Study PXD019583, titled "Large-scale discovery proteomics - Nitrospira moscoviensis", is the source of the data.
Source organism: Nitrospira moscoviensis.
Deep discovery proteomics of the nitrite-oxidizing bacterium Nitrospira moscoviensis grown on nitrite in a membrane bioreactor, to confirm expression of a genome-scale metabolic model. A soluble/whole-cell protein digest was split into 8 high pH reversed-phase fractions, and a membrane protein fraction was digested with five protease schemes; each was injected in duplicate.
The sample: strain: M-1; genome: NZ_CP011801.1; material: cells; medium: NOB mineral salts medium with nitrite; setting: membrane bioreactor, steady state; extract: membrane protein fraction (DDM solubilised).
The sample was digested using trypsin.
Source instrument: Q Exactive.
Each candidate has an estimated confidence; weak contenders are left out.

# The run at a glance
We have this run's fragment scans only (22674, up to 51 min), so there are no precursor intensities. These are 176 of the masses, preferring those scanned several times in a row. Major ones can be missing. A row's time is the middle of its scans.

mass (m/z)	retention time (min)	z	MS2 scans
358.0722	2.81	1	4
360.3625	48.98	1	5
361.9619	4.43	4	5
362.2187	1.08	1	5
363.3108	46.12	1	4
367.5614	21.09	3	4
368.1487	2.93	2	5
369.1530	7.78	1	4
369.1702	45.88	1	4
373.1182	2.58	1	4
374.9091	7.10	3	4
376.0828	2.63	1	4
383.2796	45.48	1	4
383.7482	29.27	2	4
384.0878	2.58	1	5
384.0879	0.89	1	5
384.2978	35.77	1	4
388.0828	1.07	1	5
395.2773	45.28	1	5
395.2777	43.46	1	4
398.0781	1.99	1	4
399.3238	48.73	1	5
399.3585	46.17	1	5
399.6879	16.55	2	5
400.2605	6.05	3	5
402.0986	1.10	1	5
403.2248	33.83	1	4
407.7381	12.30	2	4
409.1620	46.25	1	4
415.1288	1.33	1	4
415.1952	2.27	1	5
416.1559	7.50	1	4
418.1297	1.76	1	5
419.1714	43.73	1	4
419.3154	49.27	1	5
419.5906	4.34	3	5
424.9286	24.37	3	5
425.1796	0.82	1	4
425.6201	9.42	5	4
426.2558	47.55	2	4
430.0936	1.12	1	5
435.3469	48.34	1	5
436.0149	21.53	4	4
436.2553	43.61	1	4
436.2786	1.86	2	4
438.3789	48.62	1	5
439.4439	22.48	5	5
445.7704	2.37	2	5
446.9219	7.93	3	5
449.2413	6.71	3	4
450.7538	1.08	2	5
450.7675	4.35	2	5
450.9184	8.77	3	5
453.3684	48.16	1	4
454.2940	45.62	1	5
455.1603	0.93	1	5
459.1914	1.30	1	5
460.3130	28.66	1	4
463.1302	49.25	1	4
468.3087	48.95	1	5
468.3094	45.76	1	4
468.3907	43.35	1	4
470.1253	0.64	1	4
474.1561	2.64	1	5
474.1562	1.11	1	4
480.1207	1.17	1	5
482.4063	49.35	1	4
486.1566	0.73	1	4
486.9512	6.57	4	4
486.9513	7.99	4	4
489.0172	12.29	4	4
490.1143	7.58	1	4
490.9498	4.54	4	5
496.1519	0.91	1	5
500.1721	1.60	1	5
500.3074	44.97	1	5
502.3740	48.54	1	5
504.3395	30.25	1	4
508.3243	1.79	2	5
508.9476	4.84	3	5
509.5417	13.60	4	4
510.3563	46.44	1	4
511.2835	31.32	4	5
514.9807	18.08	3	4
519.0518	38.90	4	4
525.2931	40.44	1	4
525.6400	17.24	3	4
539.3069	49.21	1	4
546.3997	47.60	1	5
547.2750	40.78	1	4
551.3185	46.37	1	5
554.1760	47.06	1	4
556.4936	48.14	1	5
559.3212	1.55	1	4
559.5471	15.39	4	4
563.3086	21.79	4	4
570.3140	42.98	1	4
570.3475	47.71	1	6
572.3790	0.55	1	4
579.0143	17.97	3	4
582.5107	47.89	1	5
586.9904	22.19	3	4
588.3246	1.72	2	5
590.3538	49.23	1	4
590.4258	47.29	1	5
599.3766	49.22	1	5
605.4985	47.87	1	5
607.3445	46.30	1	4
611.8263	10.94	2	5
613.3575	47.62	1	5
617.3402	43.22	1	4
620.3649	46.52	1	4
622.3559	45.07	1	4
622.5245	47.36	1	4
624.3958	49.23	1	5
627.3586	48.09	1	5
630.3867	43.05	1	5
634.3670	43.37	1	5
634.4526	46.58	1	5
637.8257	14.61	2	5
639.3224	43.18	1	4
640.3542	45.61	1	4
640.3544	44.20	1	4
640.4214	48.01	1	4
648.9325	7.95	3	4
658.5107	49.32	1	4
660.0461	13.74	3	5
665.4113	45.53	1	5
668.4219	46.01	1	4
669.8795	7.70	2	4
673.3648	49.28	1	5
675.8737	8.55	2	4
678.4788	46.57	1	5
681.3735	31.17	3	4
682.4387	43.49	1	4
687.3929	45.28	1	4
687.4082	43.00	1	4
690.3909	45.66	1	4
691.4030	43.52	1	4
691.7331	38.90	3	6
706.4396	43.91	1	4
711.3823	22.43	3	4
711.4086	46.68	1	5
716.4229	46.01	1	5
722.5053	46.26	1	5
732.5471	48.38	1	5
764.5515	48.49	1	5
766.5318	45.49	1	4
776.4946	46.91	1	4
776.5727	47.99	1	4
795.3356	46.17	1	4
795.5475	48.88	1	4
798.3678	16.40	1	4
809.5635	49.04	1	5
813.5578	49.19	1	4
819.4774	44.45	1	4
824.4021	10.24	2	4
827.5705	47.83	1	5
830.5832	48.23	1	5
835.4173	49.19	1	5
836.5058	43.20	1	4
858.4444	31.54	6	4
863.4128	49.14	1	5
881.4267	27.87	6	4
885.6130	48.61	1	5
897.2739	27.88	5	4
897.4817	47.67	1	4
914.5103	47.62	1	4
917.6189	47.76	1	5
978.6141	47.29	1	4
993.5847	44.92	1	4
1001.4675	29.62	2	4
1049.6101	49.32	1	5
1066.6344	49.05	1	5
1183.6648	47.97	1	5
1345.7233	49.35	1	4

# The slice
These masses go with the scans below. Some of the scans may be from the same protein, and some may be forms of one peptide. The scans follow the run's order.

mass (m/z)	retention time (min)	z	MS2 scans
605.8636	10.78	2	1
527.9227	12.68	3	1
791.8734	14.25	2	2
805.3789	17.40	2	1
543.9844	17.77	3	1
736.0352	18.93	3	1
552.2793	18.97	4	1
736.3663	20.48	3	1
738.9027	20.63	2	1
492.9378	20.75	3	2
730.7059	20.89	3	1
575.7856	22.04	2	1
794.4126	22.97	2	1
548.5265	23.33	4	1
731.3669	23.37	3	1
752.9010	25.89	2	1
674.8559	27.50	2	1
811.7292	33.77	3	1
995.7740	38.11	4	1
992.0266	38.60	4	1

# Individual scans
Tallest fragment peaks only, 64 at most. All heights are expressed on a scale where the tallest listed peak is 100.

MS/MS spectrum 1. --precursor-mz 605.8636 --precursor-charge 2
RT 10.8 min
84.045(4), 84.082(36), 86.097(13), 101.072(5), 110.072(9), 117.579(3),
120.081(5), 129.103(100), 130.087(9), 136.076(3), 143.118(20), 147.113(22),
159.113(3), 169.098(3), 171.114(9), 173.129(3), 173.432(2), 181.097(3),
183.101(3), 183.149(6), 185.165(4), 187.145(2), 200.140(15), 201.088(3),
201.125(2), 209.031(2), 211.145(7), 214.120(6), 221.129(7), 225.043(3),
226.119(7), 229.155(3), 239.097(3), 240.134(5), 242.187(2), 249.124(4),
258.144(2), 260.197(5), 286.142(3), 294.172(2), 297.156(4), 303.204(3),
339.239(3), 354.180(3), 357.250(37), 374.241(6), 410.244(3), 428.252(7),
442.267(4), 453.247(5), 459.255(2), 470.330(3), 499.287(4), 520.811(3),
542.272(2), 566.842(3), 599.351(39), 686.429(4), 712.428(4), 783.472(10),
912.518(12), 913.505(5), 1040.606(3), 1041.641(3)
Putative IDs: {"LKGEAPLVLDR": "35%"}
From: tRNA uridine 5-carboxymethylaminomethyl modification enzyme MnmG (gidA, A0A0K2G6X5), if the peptide is right
Matched peaks:
712.428,y6
783.472,y7
912.518,y8
242.187,b2
428.252,b4
499.287,b5
410.244,b4-H2O
84.045,E-H2O immonium
84.082,K-NH3 immonium
86.097,L/I immonium

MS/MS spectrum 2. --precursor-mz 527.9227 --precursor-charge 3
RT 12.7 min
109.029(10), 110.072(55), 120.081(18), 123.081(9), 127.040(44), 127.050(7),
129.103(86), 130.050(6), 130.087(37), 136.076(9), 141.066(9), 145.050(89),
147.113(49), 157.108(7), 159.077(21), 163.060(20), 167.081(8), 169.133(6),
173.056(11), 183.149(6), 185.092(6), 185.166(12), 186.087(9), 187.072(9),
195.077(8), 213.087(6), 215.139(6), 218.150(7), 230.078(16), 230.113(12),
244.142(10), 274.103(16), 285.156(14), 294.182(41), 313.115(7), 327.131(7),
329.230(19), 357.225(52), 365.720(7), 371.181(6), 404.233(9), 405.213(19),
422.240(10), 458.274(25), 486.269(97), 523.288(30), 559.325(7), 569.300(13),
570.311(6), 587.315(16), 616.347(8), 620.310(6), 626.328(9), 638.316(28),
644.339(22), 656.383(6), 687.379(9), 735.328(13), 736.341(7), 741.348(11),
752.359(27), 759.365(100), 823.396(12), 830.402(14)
Putative IDs: {"RSLETGDANDTQFK": "99%"}
From: Putative Nitrite oxidoreductase, membrane subunit (NITMOv2_3624, A0A0K2GGE5)
Matched peaks:
147.113,y1
294.182,y2
422.240,y3
523.288,y4
638.316,y5
752.359,y6
823.396,y7
244.142,b2
357.225,b3
486.269,b4
587.315,b5
644.339,b6
759.365,b7
830.402,b8
129.103,y1-H2O
130.087,y1-NH3
404.233,y3-H2O
405.213,y3-NH3
620.310,y5-H2O
735.328,y6-NH3
569.300,b5-H2O
285.156,b5-H2O++
626.328,b6-H2O
741.348,b7-H2O
371.181,b7-H2O++
329.230,a3
458.274,a4
559.325,a5
616.347,a6
141.066,int. TG-H2O
159.077,int. TG
173.056,int. GD
186.087,int. AN
187.072,int. DA
230.078,int. ND
230.113,int. TQ
274.103,int. TGD
120.081,F immonium

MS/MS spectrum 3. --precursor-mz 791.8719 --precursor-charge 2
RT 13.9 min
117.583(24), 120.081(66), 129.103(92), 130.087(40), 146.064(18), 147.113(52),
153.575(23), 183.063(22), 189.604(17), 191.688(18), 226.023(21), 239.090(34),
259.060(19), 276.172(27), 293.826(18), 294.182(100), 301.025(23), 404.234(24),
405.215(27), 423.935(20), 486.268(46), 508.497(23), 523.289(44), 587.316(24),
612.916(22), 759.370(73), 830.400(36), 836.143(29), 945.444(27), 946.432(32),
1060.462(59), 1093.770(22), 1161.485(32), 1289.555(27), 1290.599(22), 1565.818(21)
Compared with scan 2, this peptide measures about 0.98 Da heavier. Shared peaks include scan 2's b4, b5, b7, b8, y1, y2 and y4.
Putative IDs: {"RSLETGDAN[Deamidated]DTQFK": "98%"}
From: Putative Nitrite oxidoreductase, membrane subunit (NITMOv2_3624, A0A0K2GGE5)
Matched peaks:
147.113,y1
294.182,y2
523.289,y4
486.268,b4
587.316,b5
759.370,b7
830.400,b8
945.444,b9
1060.462,b10
1161.485,b11
1289.555,b12
129.103,y1-H2O
130.087,y1-NH3
276.172,y2-H2O
404.234,y3-H2O
405.215,y3-NH3
120.081,F immonium

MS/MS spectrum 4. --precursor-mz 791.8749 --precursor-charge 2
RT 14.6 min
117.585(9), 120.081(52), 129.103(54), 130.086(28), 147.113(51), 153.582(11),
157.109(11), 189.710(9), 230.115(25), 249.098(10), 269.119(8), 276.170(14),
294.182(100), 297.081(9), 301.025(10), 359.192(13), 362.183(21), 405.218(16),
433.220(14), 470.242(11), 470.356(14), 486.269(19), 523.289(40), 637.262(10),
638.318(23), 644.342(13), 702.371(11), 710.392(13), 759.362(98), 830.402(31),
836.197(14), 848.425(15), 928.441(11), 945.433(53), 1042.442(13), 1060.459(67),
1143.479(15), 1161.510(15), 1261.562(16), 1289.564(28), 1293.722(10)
The same precursor as scan 3. Shared peaks include that scan's b8, b9, b10, b11, b12, y1, y2 and y4.
Putative IDs: {"RSLETGDAN[Deamidated]DTQFK": "99%"}
From: Putative Nitrite oxidoreductase, membrane subunit (NITMOv2_3624, A0A0K2GGE5)
Matched peaks:
147.113,y1
294.182,y2
523.289,y4
638.318,y5
486.269,b4
644.342,b6
759.362,b7
830.402,b8
945.433,b9
1060.459,b10
1161.510,b11
1289.564,b12
129.103,y1-H2O
130.086,y1-NH3
276.170,y2-H2O
405.218,y3-NH3
1042.442,b10-H2O
230.115,int. TQ
120.081,F immonium

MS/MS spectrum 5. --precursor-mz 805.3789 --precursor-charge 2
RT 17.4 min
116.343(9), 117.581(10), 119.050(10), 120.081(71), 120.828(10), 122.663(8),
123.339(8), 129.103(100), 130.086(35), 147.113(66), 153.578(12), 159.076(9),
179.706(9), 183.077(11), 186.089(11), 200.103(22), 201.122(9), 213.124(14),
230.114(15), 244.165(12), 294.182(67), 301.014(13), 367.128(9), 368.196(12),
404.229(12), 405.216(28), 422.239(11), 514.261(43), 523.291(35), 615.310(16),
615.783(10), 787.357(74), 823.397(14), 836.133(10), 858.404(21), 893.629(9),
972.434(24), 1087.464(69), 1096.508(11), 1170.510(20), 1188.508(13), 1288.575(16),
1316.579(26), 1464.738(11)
Against scan 2, the neutral mass is about 28.00 Da heavier. The peaks in common include that scan's y1, y2, y3, y4 and y7. Shifted by that mass: that scan's b4 to 514.261, b5 to 615.310, b7 to 787.357, b8 to 858.404.
Putative IDs: {"[Formyl]-RSLETGDANDTQFK": "80%"}
From: Putative Nitrite oxidoreductase, membrane subunit (NITMOv2_3624, A0A0K2GGE5), if the peptide is right
Matched peaks:
147.113,y1
294.182,y2
422.239,y3
523.291,y4
823.397,y7
1096.508,y10
514.261,b4
615.310,b5
787.357,b7
858.404,b8
972.434,b9
1087.464,b10
1188.508,b11
1316.579,b12
129.103,y1-H2O
130.086,y1-NH3
404.229,y3-H2O
405.216,y3-NH3
368.196,b3-NH3
1170.510,b11-H2O
1288.575,a12
159.076,int. TG
186.089,int. AN
201.122,int. SL
230.114,int. TQ
120.081,F immonium

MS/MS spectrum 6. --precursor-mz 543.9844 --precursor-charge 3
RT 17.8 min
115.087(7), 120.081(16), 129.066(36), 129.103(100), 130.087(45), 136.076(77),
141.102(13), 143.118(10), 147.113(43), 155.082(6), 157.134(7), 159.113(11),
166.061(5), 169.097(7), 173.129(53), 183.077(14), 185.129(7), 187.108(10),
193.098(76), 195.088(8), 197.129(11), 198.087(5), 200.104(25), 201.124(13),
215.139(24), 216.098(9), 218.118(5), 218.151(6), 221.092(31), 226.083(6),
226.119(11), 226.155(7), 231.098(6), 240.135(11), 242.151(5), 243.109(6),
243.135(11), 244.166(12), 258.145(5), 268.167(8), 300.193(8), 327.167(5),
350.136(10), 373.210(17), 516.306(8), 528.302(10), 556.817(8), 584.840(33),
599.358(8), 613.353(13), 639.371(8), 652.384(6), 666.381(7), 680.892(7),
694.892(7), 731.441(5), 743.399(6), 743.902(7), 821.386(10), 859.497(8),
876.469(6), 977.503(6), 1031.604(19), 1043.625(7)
Putative IDs: {"TNKEIALQLRLSDK selected as M+1": "80%"}
From: Transcriptional regulatory protein DevR (DosR) (devR, A0A0K2G7Q0), if the peptide is right
Matched peaks:
147.113,y1
731.441,y6
859.497,y7
1043.625,y9
216.098,b2
129.103,y1-H2O
130.087,y1-NH3
198.087,b2-H2O
327.167,b3-NH3

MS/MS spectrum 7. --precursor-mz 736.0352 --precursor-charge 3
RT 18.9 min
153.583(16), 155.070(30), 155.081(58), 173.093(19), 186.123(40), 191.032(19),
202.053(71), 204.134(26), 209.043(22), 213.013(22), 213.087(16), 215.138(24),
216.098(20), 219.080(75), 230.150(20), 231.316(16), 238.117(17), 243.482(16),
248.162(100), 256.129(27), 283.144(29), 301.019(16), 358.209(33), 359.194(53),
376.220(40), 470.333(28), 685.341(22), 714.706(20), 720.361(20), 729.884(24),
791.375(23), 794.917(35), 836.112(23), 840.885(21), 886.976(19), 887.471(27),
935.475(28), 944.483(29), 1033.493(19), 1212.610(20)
Putative IDs: {"AM[Oxidation]TNGKEVGLRLEWNDQTK": "90%"}
From: Putative Nitrite oxidoreductase, membrane subunit (NITMOv2_3624, A0A0K2GGE5)
Matched peaks:
248.162,y2
376.220,y3
791.375,y6
1033.493,y8
729.884,y12++
886.976,y15++
219.080,b2
230.150,y2-H2O
358.209,y3-H2O
359.194,y3-NH3
935.475,y16-NH3++
155.081,b2-CH4SO
256.129,b3-CH4SO
714.706,p-CH4SO+++
887.471,y15++ iso1

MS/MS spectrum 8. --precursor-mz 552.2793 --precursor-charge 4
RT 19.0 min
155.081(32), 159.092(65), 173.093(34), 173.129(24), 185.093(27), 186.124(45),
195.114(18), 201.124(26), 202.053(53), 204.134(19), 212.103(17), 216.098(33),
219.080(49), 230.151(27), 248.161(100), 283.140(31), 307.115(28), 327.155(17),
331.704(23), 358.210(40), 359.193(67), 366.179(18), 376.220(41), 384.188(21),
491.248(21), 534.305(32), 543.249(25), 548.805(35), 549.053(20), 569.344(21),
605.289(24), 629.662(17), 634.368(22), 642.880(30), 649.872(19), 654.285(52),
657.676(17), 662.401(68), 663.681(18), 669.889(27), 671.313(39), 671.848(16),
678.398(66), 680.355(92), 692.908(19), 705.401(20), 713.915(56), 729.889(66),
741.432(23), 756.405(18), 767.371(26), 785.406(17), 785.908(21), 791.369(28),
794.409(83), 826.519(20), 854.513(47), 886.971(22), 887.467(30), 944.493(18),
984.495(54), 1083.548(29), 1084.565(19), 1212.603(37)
The same neutral mass as scan 7, at another charge and at about the same time. Shared peaks include that scan's b2, y2, y3, y6, y12++ and y15++.
Putative IDs: {"AM[Oxidation]TNGKEVGLRLEWNDQTK": "99%"}
From: Putative Nitrite oxidoreductase, membrane subunit (NITMOv2_3624, A0A0K2GGE5)
Matched peaks:
248.161,y2
376.220,y3
491.248,y4
605.289,y5
791.369,y6
680.355,y11++
729.889,y12++
794.409,y13++
886.971,y15++
629.662,y16+++
219.080,b2
230.151,y2-H2O
358.210,y3-H2O
359.193,y3-NH3
671.848,y11-NH3++
785.406,y13-H2O++
155.081,b2-CH4SO
159.092,W immonium
785.908,y13-H2O++ iso1
887.467,y15++ iso1

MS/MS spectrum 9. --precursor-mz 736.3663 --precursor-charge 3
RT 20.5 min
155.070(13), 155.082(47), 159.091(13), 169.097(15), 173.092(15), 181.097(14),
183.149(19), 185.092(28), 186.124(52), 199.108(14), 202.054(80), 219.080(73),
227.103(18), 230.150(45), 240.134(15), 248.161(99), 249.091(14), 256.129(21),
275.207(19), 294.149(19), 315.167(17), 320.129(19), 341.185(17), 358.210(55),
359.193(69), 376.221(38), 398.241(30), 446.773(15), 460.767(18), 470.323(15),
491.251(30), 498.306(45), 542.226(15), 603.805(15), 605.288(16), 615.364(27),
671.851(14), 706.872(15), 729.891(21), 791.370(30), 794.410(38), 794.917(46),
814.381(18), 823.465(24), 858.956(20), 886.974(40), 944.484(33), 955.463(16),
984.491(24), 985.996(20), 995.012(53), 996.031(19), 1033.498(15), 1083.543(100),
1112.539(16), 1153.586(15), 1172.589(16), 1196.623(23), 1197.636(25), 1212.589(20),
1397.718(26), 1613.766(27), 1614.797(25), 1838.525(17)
Compared with scan 8, the neutral mass is about 0.99 Da heavier. Shared peaks include scan 8's y2, y3, y4, y5, y6, y12++, y13++ and y15++.
Putative IDs: {"AM[Oxidation]TN[Deamidated]GKEVGLRLEWNDQTK": "95%"}
From: Putative Nitrite oxidoreductase, membrane subunit (NITMOv2_3624, A0A0K2GGE5)
Matched peaks:
248.161,y2
376.221,y3
491.251,y4
605.288,y5
791.370,y6
1033.498,y8
729.891,y12++
794.410,y13++
886.974,y15++
944.484,y16++
995.012,y17++
219.080,b2
320.129,b3
230.150,y2-H2O
358.210,y3-H2O
359.193,y3-NH3
985.996,y17-H2O++
155.082,b2-CH4SO
256.129,b3-CH4SO
186.124,int. GK
249.091,int. M[Oxidation]T
315.167,int. GKE
159.091,W immonium
794.917,y13++ iso1

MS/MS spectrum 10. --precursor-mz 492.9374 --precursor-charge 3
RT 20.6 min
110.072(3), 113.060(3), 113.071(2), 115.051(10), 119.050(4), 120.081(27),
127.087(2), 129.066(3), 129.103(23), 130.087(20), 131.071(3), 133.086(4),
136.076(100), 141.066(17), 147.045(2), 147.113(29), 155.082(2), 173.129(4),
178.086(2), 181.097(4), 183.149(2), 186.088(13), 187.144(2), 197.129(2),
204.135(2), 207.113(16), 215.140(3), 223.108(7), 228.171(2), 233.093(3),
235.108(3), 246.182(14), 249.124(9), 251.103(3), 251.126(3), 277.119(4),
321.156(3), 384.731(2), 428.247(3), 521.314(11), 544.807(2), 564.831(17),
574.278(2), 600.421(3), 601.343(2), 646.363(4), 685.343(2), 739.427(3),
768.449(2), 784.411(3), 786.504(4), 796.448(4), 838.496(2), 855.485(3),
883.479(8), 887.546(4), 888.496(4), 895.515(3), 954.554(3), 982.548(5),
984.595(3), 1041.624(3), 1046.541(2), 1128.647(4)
Putative IDs: {"GGAYSGPTWRVVVK": "99%"}
From: Putative Nitrite oxidoreductase, membrane subunit (NITMOv2_3624, A0A0K2GGE5)
Matched peaks:
147.113,y1
246.182,y2
173.129,y3++
600.421,y5
786.504,y6
887.546,y7
984.595,y8
1041.624,y9
521.314,y9++
1128.647,y10
564.831,y10++
646.363,y11++
115.051,b2
186.088,b3
129.103,y1-H2O
130.087,y1-NH3
228.171,y2-H2O
127.087,int. GP-CO
129.066,int. GA
155.082,int. GP
207.113,int. AY-CO
223.108,int. YS-CO
233.093,int. YS-H2O
235.108,int. AY
251.103,int. YS
739.427,int. PTWRVV
136.076,Y immonium

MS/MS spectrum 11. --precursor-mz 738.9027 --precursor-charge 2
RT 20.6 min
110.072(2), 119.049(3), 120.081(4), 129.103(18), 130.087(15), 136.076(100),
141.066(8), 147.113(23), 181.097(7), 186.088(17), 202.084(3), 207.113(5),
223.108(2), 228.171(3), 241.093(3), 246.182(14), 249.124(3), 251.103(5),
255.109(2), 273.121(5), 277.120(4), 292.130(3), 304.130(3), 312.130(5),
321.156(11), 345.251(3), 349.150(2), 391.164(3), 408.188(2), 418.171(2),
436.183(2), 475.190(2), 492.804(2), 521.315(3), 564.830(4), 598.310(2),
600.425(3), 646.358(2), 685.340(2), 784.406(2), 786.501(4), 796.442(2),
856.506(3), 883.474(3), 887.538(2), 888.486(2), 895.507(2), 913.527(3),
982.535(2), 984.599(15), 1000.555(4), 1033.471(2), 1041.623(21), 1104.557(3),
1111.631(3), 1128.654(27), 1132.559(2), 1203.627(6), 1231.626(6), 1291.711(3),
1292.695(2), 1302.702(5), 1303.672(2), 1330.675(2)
Same neutral mass as scan 10, at another charge and at about the same time. The peaks in common include scan 10's y6, y7, y8, y9, y9++, y10, y10++ and y11++.
Putative IDs: {"GGAYSGPTWRVVVK": "99%"}
From: Putative Nitrite oxidoreductase, membrane subunit (NITMOv2_3624, A0A0K2GGE5)
Matched peaks:
147.113,y1
246.182,y2
345.251,y3
600.425,y5
786.501,y6
887.538,y7
984.599,y8
492.804,y8++
1041.623,y9
521.315,y9++
1128.654,y10
564.830,y10++
1291.711,y11
646.358,y11++
186.088,b3
349.150,b4
436.183,b5
1132.559,b11
1231.626,b12
129.103,y1-H2O
130.087,y1-NH3
228.171,y2-H2O
1111.631,y10-NH3
418.171,b5-H2O
475.190,b6-H2O
321.156,a4
408.188,a5
1104.557,a11
1203.627,a12
223.108,int. YS-CO
251.103,int. YS
292.130,int. GAY
136.076,Y immonium

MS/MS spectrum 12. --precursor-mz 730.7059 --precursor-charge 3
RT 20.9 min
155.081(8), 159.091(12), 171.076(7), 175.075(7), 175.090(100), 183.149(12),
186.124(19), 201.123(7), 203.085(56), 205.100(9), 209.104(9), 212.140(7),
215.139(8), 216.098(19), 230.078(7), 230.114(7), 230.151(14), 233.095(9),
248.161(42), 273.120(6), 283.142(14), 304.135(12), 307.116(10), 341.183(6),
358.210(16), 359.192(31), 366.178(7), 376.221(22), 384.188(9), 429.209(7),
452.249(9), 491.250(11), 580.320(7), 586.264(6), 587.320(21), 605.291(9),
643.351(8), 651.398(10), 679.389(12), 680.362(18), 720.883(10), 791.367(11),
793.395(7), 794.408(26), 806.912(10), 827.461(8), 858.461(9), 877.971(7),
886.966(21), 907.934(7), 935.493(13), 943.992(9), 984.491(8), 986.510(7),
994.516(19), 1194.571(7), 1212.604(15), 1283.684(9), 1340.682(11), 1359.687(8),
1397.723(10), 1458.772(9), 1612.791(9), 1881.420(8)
Against scan 7, the neutral mass is about 15.99 Da lighter. The peaks in common include that scan's y2, y3, y6 and y15++. Moved by the same mass: scan 7's b2 to 203.085.
Putative IDs: {"AMTNGKEVGLRLEWNDQTK": "99%"}
From: Putative Nitrite oxidoreductase, membrane subunit (NITMOv2_3624, A0A0K2GGE5)
Matched peaks:
248.161,y2
376.221,y3
491.250,y4
605.291,y5
791.367,y6
1359.687,y11
680.362,y11++
1458.772,y12
794.408,y13++
858.461,y14++
886.966,y15++
943.992,y16++
994.516,y17++
203.085,b2
304.135,b3
907.934,b16++
230.151,y2-H2O
358.210,y3-H2O
359.192,y3-NH3
720.883,y12-H2O++
877.971,y15-H2O++
935.493,y16-NH3++
586.264,b6-NH3
984.491,b10-NH3
175.090,a2
186.124,int. GK
205.100,int. MT-CO
216.098,int. TN
230.078,int. ND
230.114,int. QT
233.095,int. MT
273.120,int. TNG
429.209,int. NGKE
159.091,W immonium

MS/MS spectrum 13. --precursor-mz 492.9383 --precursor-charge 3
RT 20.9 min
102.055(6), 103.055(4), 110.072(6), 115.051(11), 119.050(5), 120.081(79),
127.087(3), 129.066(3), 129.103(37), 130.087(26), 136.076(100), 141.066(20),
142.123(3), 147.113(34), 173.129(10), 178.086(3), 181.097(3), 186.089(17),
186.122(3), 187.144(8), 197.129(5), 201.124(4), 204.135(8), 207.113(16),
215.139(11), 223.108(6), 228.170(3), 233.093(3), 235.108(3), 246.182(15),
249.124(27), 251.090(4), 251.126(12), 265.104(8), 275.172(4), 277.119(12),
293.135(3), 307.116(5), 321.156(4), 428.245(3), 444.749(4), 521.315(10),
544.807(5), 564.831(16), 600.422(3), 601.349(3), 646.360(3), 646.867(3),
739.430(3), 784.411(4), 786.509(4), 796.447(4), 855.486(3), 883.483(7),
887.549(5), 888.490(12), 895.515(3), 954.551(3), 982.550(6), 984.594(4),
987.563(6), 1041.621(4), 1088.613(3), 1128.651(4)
Same neutral mass as scan 11, at another charge and at about the same time. The peaks in common include scan 11's y6, y7, y8, y9, y9++, y10, y10++ and y11++.
Putative IDs: {"GGAYSGPTWRVVVK": "99%"}
From: Putative Nitrite oxidoreductase, membrane subunit (NITMOv2_3624, A0A0K2GGE5)
Matched peaks:
147.113,y1
246.182,y2
173.129,y3++
600.422,y5
786.509,y6
887.549,y7
984.594,y8
1041.621,y9
521.315,y9++
1128.651,y10
564.831,y10++
646.360,y11++
115.051,b2
186.089,b3
129.103,y1-H2O
130.087,y1-NH3
228.170,y2-H2O
129.066,int. GA
207.113,int. AY-CO
235.108,int. AY
739.430,int. PTWRVV
136.076,Y immonium
646.867,y11++ iso1

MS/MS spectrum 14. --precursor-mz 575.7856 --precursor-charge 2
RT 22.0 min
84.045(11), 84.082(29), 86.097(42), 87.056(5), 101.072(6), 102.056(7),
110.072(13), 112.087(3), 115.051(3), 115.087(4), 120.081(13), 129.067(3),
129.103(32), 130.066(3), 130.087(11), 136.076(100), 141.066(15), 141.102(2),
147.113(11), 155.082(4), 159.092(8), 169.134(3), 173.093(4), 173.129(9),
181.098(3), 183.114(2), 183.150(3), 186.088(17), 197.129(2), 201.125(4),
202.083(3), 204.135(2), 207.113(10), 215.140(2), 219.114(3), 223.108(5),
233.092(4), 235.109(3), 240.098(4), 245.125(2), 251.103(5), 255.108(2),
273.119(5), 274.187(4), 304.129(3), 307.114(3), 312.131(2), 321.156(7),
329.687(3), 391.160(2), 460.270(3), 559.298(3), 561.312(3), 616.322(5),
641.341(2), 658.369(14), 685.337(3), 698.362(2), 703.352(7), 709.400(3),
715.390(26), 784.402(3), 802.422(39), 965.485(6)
Compared with scan 10, this peptide measures about 326.23 Da lighter. Shared peaks include scan 10's b2 and b3. Shifted by that mass: that scan's y5 to 274.187 (y2 here), y6 to 460.270 (y3 here), y7 to 561.312 (y4 here), y8 to 658.369 (y5 here), y9 to 715.390 (y6 here).
Putative IDs: {"GGAYSGPTWRV": "99%"}
From: Putative Nitrite oxidoreductase, membrane subunit (NITMOv2_3624, A0A0K2GGE5)
Matched peaks:
274.187,y2
460.270,y3
561.312,y4
658.369,y5
329.687,y5++
715.390,y6
802.422,y7
965.485,y8
115.051,b2
186.088,b3
641.341,y5-NH3
698.362,y6-NH3
87.056,a2
101.072,int. GA-CO
129.067,int. GA
155.082,int. GP
207.113,int. AY-CO
223.108,int. YS-CO
233.092,int. YS-H2O
235.109,int. AY
251.103,int. YS
112.087,R-NH3 immonium
136.076,Y immonium
159.092,W immonium

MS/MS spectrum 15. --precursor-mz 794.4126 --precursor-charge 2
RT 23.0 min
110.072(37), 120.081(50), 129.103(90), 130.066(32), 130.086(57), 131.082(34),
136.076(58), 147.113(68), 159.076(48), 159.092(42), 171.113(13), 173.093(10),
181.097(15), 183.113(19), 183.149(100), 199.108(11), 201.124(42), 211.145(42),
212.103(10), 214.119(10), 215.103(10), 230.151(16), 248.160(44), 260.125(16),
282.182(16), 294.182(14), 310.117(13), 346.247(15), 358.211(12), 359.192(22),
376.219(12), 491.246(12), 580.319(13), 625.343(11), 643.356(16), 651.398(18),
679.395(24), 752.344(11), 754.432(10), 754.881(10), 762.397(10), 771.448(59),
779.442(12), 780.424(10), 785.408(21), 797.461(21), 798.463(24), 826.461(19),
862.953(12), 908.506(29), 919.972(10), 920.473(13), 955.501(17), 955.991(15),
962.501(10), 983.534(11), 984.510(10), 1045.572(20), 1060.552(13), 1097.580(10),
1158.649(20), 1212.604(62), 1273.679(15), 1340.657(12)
Compared with scan 12, the neutral mass is about 602.29 Da lighter. Shared peaks include scan 12's y2, y3 and y4.
Putative IDs: {"EVGLRLEWNDQTK": "99%"}
From: Putative Nitrite oxidoreductase, membrane subunit (NITMOv2_3624, A0A0K2GGE5)
Matched peaks:
147.113,y1
248.160,y2
376.219,y3
491.246,y4
797.461,b7
983.534,b8
1097.580,b9
1212.604,b10
1340.657,b11
129.103,y1-H2O
130.086,y1-NH3
230.151,y2-H2O
358.211,y3-H2O
359.192,y3-NH3
779.442,b7-H2O
780.424,b7-NH3
201.124,a2
785.408,p-H2O++
159.092,W immonium

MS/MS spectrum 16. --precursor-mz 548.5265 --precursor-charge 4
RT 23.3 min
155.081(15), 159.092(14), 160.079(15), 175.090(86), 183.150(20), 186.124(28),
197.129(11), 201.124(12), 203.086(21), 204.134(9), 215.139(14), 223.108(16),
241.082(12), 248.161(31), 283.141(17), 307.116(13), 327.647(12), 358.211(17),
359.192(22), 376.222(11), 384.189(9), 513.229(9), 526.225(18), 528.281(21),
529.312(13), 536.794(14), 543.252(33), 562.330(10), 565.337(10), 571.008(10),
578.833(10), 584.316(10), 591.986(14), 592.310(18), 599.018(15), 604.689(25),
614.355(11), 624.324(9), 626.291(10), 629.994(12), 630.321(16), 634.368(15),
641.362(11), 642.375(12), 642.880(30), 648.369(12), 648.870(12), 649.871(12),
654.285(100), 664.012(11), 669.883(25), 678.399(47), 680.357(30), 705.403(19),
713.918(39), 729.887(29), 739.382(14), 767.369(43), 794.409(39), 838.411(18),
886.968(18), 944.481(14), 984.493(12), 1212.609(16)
Against scan 12, this peptide measures about 0.98 Da heavier. The peaks in common include scan 12's b2, y2, y3, y11++, y13++ and y15++. Moved by the same mass, divided by the ion's charge: that scan's y16++ to 944.481.
Putative IDs: {"AMTN[Deamidated]GKEVGLRLEWNDQTK": "85%"}
From: Putative Nitrite oxidoreductase, membrane subunit (NITMOv2_3624, A0A0K2GGE5)
Matched peaks:
248.161,y2
376.222,y3
680.357,y11++
729.887,y12++
794.409,y13++
886.968,y15++
944.481,y16++
629.994,y16+++
203.086,b2
358.211,y3-H2O
359.192,y3-NH3
984.493,b10-H2O
175.090,a2
159.092,W immonium

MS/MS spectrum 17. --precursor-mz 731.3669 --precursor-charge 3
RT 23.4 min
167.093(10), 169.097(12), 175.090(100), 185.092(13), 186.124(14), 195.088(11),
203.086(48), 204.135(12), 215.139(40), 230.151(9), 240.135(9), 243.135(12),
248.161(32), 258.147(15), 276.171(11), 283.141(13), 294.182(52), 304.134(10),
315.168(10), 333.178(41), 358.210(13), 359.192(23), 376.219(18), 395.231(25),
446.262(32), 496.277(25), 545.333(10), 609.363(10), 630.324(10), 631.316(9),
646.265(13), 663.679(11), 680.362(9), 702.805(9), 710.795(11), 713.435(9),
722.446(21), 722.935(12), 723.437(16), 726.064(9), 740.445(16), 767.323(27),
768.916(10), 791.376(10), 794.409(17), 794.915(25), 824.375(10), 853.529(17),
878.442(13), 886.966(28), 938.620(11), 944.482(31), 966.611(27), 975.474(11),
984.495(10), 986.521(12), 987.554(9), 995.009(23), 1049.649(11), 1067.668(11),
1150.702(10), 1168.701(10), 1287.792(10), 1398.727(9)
Putative IDs: {"AMTN[Deamidated]GKEVGLRLEWNDQTK selected as M+1": "85%"}
From: Putative Nitrite oxidoreductase, membrane subunit (NITMOv2_3624, A0A0K2GGE5)
Matched peaks:
248.161,y2
376.219,y3
791.376,y6
680.362,y11++
794.409,y13++
886.966,y15++
944.482,y16++
995.009,y17++
663.679,y17+++
203.086,b2
304.134,b3
230.151,y2-H2O
358.210,y3-H2O
359.192,y3-NH3
984.495,b10-H2O
175.090,a2
315.168,int. GKE
794.915,y13++ iso1

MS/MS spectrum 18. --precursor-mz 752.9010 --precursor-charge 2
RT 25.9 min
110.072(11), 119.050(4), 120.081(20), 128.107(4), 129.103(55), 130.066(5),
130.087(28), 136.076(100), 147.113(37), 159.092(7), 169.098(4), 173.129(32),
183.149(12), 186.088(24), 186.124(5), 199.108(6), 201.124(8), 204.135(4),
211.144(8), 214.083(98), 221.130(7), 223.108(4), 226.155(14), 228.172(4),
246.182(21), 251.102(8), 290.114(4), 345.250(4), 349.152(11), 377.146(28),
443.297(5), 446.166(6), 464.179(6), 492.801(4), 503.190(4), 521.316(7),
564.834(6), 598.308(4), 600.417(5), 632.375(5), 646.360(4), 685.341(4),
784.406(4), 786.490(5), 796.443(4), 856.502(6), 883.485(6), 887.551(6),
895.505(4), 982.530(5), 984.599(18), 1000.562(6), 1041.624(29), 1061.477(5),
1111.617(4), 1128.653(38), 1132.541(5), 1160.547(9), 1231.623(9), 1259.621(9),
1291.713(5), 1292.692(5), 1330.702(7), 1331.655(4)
Relative to scan 13, this peptide measures about 27.99 Da heavier. Shared peaks include that scan's y5, y7, y8, y9, y9++, y10, y10++ and y11++. Shifted by that mass: scan 13's b3 to 214.083.
Putative IDs: {"[Formyl]-GGAYSGPTWRVVVK": "85%"}
From: Putative Nitrite oxidoreductase, membrane subunit (NITMOv2_3624, A0A0K2GGE5)
Matched peaks:
147.113,y1
246.182,y2
345.250,y3
600.417,y5
786.490,y6
887.551,y7
984.599,y8
492.801,y8++
1041.624,y9
521.316,y9++
1128.653,y10
564.834,y10++
1291.713,y11
646.360,y11++
214.083,b3
377.146,b4
464.179,b5
1061.477,b10
1160.547,b11
1259.621,b12
129.103,y1-H2O
130.087,y1-NH3
228.172,y2-H2O
1111.617,y10-NH3
446.166,b5-H2O
503.190,b6-H2O
186.088,a3
349.152,a4
1231.623,a12
199.108,int. PT
223.108,int. YS-CO
251.102,int. YS
136.076,Y immonium
159.092,W immonium

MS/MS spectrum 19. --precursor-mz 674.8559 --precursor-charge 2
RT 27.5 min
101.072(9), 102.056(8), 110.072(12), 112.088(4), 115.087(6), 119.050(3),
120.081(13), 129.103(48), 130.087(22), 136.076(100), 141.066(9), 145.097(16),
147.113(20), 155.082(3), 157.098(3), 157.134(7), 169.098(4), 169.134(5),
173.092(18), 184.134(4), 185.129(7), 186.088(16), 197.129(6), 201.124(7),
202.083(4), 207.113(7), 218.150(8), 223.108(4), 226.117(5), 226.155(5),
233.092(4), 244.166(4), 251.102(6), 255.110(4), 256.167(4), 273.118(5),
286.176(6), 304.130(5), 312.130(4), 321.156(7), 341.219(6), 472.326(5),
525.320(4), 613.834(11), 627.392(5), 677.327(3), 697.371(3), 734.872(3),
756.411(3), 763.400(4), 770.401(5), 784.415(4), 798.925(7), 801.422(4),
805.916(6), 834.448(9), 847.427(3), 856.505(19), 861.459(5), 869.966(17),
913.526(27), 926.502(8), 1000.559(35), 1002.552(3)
Compared with scan 10, this peptide measures about 128.09 Da lighter. Recurring here: scan 10's b3. Moved by the same mass: scan 10's y5 to 472.326 (y4 here), y8 to 856.505 (y7 here), y9 to 913.526 (y8 here), y10 to 1000.559 (y9 here).
Putative IDs: {"GGAYSGPTWRVVV": "85%"}
From: Putative Nitrite oxidoreductase, membrane subunit (NITMOv2_3624, A0A0K2GGE5)
Matched peaks:
472.326,y4
856.505,y7
913.526,y8
1000.559,y9
186.088,b3
112.088,R-NH3 immonium
136.076,Y immonium

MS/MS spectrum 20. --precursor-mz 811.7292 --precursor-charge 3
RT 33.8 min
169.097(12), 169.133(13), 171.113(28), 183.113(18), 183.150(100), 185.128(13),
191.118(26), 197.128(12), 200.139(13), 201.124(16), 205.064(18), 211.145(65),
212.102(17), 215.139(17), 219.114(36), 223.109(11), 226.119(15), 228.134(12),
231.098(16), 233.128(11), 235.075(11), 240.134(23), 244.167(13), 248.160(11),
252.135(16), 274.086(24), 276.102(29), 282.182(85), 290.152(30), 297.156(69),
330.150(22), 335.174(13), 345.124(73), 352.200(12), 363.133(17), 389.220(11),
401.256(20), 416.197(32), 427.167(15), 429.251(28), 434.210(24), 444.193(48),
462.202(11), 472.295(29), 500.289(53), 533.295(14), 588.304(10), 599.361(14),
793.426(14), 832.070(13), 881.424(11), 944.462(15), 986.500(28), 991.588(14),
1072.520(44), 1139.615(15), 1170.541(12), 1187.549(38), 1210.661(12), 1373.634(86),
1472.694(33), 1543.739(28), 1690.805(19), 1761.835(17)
Putative IDs: {"AGM[Oxidation]SVPIAFAVWDGANIERN[Ammonia-loss]GMK": "55%", "AGM[Oxidation]SVPIAFAVWDGAN[Ammonia-loss]IERNGMK": "15%"}
The fragments leave the site open.
From: Putative Nitrite oxidoreductase, membrane subunit (NITMOv2_3624, A0A0K2GGE5), if the peptide is right
Matched peaks, assuming the first:
335.174,y3
944.462,y8
1072.520,y10
1187.549,y11
1373.634,y12
1472.694,y13
1543.739,y14
1690.805,y15
1761.835,y16
881.424,y16++
986.500,y18++
276.102,b3
363.133,b4
462.202,b5
212.102,b3-CH4SO
345.124,b4-H2O
444.193,b5-H2O
434.210,a5
282.182,int. PIA
290.152,int. AFA
389.220,int. AFAV
429.251,int. PIAF
500.289,int. PIAFA
599.361,int. PIAFAV

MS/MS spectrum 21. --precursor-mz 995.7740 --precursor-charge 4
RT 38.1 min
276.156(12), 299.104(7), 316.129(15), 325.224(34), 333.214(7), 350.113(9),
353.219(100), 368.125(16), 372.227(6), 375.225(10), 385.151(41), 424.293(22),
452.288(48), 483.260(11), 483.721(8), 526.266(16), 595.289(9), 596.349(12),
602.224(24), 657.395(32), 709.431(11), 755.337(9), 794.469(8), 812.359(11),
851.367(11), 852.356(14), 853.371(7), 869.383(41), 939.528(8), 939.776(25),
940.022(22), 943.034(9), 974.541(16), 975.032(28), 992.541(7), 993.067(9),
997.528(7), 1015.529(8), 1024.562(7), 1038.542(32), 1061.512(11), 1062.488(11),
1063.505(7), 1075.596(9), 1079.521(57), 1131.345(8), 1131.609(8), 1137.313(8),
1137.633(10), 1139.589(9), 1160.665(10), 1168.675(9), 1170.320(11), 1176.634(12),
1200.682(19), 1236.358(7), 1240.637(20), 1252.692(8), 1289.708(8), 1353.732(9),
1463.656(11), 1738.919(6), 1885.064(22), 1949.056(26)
Putative IDs: {"GPIPM[Oxidation]DGANPIWESVPGVVVPLSGQLITTPM[Oxidation]HPNISVK": "90%"}
From: Putative Nitrite oxidoreductase, membrane subunit (NITMOv2_3624, A0A0K2GGE5)
Matched peaks:
333.214,y3
657.395,y6
1038.542,y9
1139.589,y10
1240.637,y11
1353.732,y12
1738.919,y16
1949.056,y18
975.032,y18++
1024.562,y19++
1200.682,y23++
755.337,b8
869.383,b9
1079.521,b11
974.541,y9-CH4SO
1075.596,y10-CH4SO
1176.634,y11-CH4SO
1885.064,y18-CH4SO
943.034,y18-CH4SO++
1168.675,y23-CH4SO++
851.367,b9-H2O
852.356,b9-NH3
1015.529,b11-CH4SO
1061.512,b11-H2O
1062.488,b11-NH3
1463.656,b14-H2O
353.219,int. VPGV
452.288,int. PGVVV
483.260,int. PLSGQ
526.266,int. PIWE
602.224,int. PM[Oxidation]DGAN

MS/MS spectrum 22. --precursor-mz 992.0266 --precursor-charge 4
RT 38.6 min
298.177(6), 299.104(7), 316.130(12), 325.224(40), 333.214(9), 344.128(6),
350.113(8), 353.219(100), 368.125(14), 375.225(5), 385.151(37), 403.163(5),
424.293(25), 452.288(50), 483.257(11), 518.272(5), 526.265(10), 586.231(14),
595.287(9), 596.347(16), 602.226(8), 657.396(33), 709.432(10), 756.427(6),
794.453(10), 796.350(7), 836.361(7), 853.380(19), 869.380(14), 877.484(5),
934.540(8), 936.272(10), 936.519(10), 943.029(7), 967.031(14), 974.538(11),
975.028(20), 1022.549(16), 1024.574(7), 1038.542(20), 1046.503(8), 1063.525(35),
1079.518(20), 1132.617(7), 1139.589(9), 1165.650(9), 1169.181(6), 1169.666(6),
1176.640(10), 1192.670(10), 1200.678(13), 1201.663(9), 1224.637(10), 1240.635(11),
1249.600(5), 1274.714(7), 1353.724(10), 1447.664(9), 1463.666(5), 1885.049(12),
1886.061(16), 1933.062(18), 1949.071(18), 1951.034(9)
Putative IDs: {"GPIPMDGANPIWESVPGVVVPLSGQLITTPM[Oxidation]HPNISVK selected as M+1": "90%"}
From: Putative Nitrite oxidoreductase, membrane subunit (NITMOv2_3624, A0A0K2GGE5)
Matched peaks:
333.214,y3
657.396,y6
794.453,y7
1038.542,y9
1139.589,y10
1240.635,y11
1353.724,y12
1949.071,y18
975.028,y18++
1024.574,y19++
1200.678,y23++
853.380,b9
1063.525,b11
1249.600,b12
877.484,y8-CH4SO
974.538,y9-CH4SO
1176.640,y11-CH4SO
1885.049,y18-CH4SO
943.029,y18-CH4SO++
836.361,b9-NH3
1046.503,b11-NH3
1447.664,b14-H2O
298.177,int. PLS
344.128,int. PMD
353.219,int. VPGV
385.151,int. WES-H2O
403.163,int. WES
452.288,int. PGVVV
483.257,int. PLSGQ
526.265,int. PIWE
586.231,int. PMDGAN
1886.061,y18-CH4SO iso1

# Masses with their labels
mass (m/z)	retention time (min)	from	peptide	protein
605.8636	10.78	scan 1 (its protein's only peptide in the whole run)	LKGEAPLVLDR (only a guess)	gidA, if the peptide is right (rests on one peptide)
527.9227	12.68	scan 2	RSLETGDANDTQFK	Putative Nitrite oxidoreductase, membrane subunit (A0A0K2GGE5)
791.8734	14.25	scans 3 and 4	RSLETGDAN[Deamidated]DTQFK	Putative Nitrite oxidoreductase, membrane subunit (A0A0K2GGE5)
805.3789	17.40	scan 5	[Formyl]-RSLETGDANDTQFK (uncertain)	Putative Nitrite oxidoreductase, membrane subunit (A0A0K2GGE5), if the peptide is right
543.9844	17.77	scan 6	TNKEIALQLRLSDK selected as M+1 (uncertain)	devR, if the peptide is right
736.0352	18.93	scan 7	AM[Oxidation]TNGKEVGLRLEWNDQTK	Putative Nitrite oxidoreductase, membrane subunit (A0A0K2GGE5)
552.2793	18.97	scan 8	AM[Oxidation]TNGKEVGLRLEWNDQTK	Putative Nitrite oxidoreductase, membrane subunit (A0A0K2GGE5)
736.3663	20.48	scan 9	AM[Oxidation]TN[Deamidated]GKEVGLRLEWNDQTK	Putative Nitrite oxidoreductase, membrane subunit (A0A0K2GGE5)
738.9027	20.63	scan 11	GGAYSGPTWRVVVK	Putative Nitrite oxidoreductase, membrane subunit (A0A0K2GGE5)
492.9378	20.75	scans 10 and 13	GGAYSGPTWRVVVK	Putative Nitrite oxidoreductase, membrane subunit (A0A0K2GGE5)
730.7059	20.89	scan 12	AMTNGKEVGLRLEWNDQTK	Putative Nitrite oxidoreductase, membrane subunit (A0A0K2GGE5)
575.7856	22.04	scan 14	GGAYSGPTWRV	Putative Nitrite oxidoreductase, membrane subunit (A0A0K2GGE5)
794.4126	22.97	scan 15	EVGLRLEWNDQTK	Putative Nitrite oxidoreductase, membrane subunit (A0A0K2GGE5)
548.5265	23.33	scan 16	AMTN[Deamidated]GKEVGLRLEWNDQTK	Putative Nitrite oxidoreductase, membrane subunit (A0A0K2GGE5)
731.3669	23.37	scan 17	AMTN[Deamidated]GKEVGLRLEWNDQTK selected as M+1	Putative Nitrite oxidoreductase, membrane subunit (A0A0K2GGE5)
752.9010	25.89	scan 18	[Formyl]-GGAYSGPTWRVVVK	Putative Nitrite oxidoreductase, membrane subunit (A0A0K2GGE5)
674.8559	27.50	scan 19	GGAYSGPTWRVVV	Putative Nitrite oxidoreductase, membrane subunit (A0A0K2GGE5)
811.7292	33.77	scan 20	AGM[Oxidation]SVPIAFAVWDGANIERN[Ammonia-loss]GMK (uncertain)	Putative Nitrite oxidoreductase, membrane subunit (A0A0K2GGE5), if the peptide is right
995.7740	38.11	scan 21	GPIPM[Oxidation]DGANPIWESVPGVVVPLSGQLITTPM[Oxidation]HPNISVK	Putative Nitrite oxidoreductase, membrane subunit (A0A0K2GGE5)
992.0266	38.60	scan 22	GPIPMDGANPIWESVPGVVVPLSGQLITTPM[Oxidation]HPNISVK selected as M+1	Putative Nitrite oxidoreductase, membrane subunit (A0A0K2GGE5)

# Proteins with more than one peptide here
- Scans 2, 3, 4, 7, 8, 9, 10, 11, 12, 13, 14, 15, 16, 17, 18, 19, 21 and 22: 7 peptides of Putative Nitrite oxidoreductase, membrane subunit (NITMOv2_3624, A0A0K2GGE5). These scans cover residues 48-85, 91-109 and 256-283 of its 316 residues. Scans 5 and 20 may belong here too.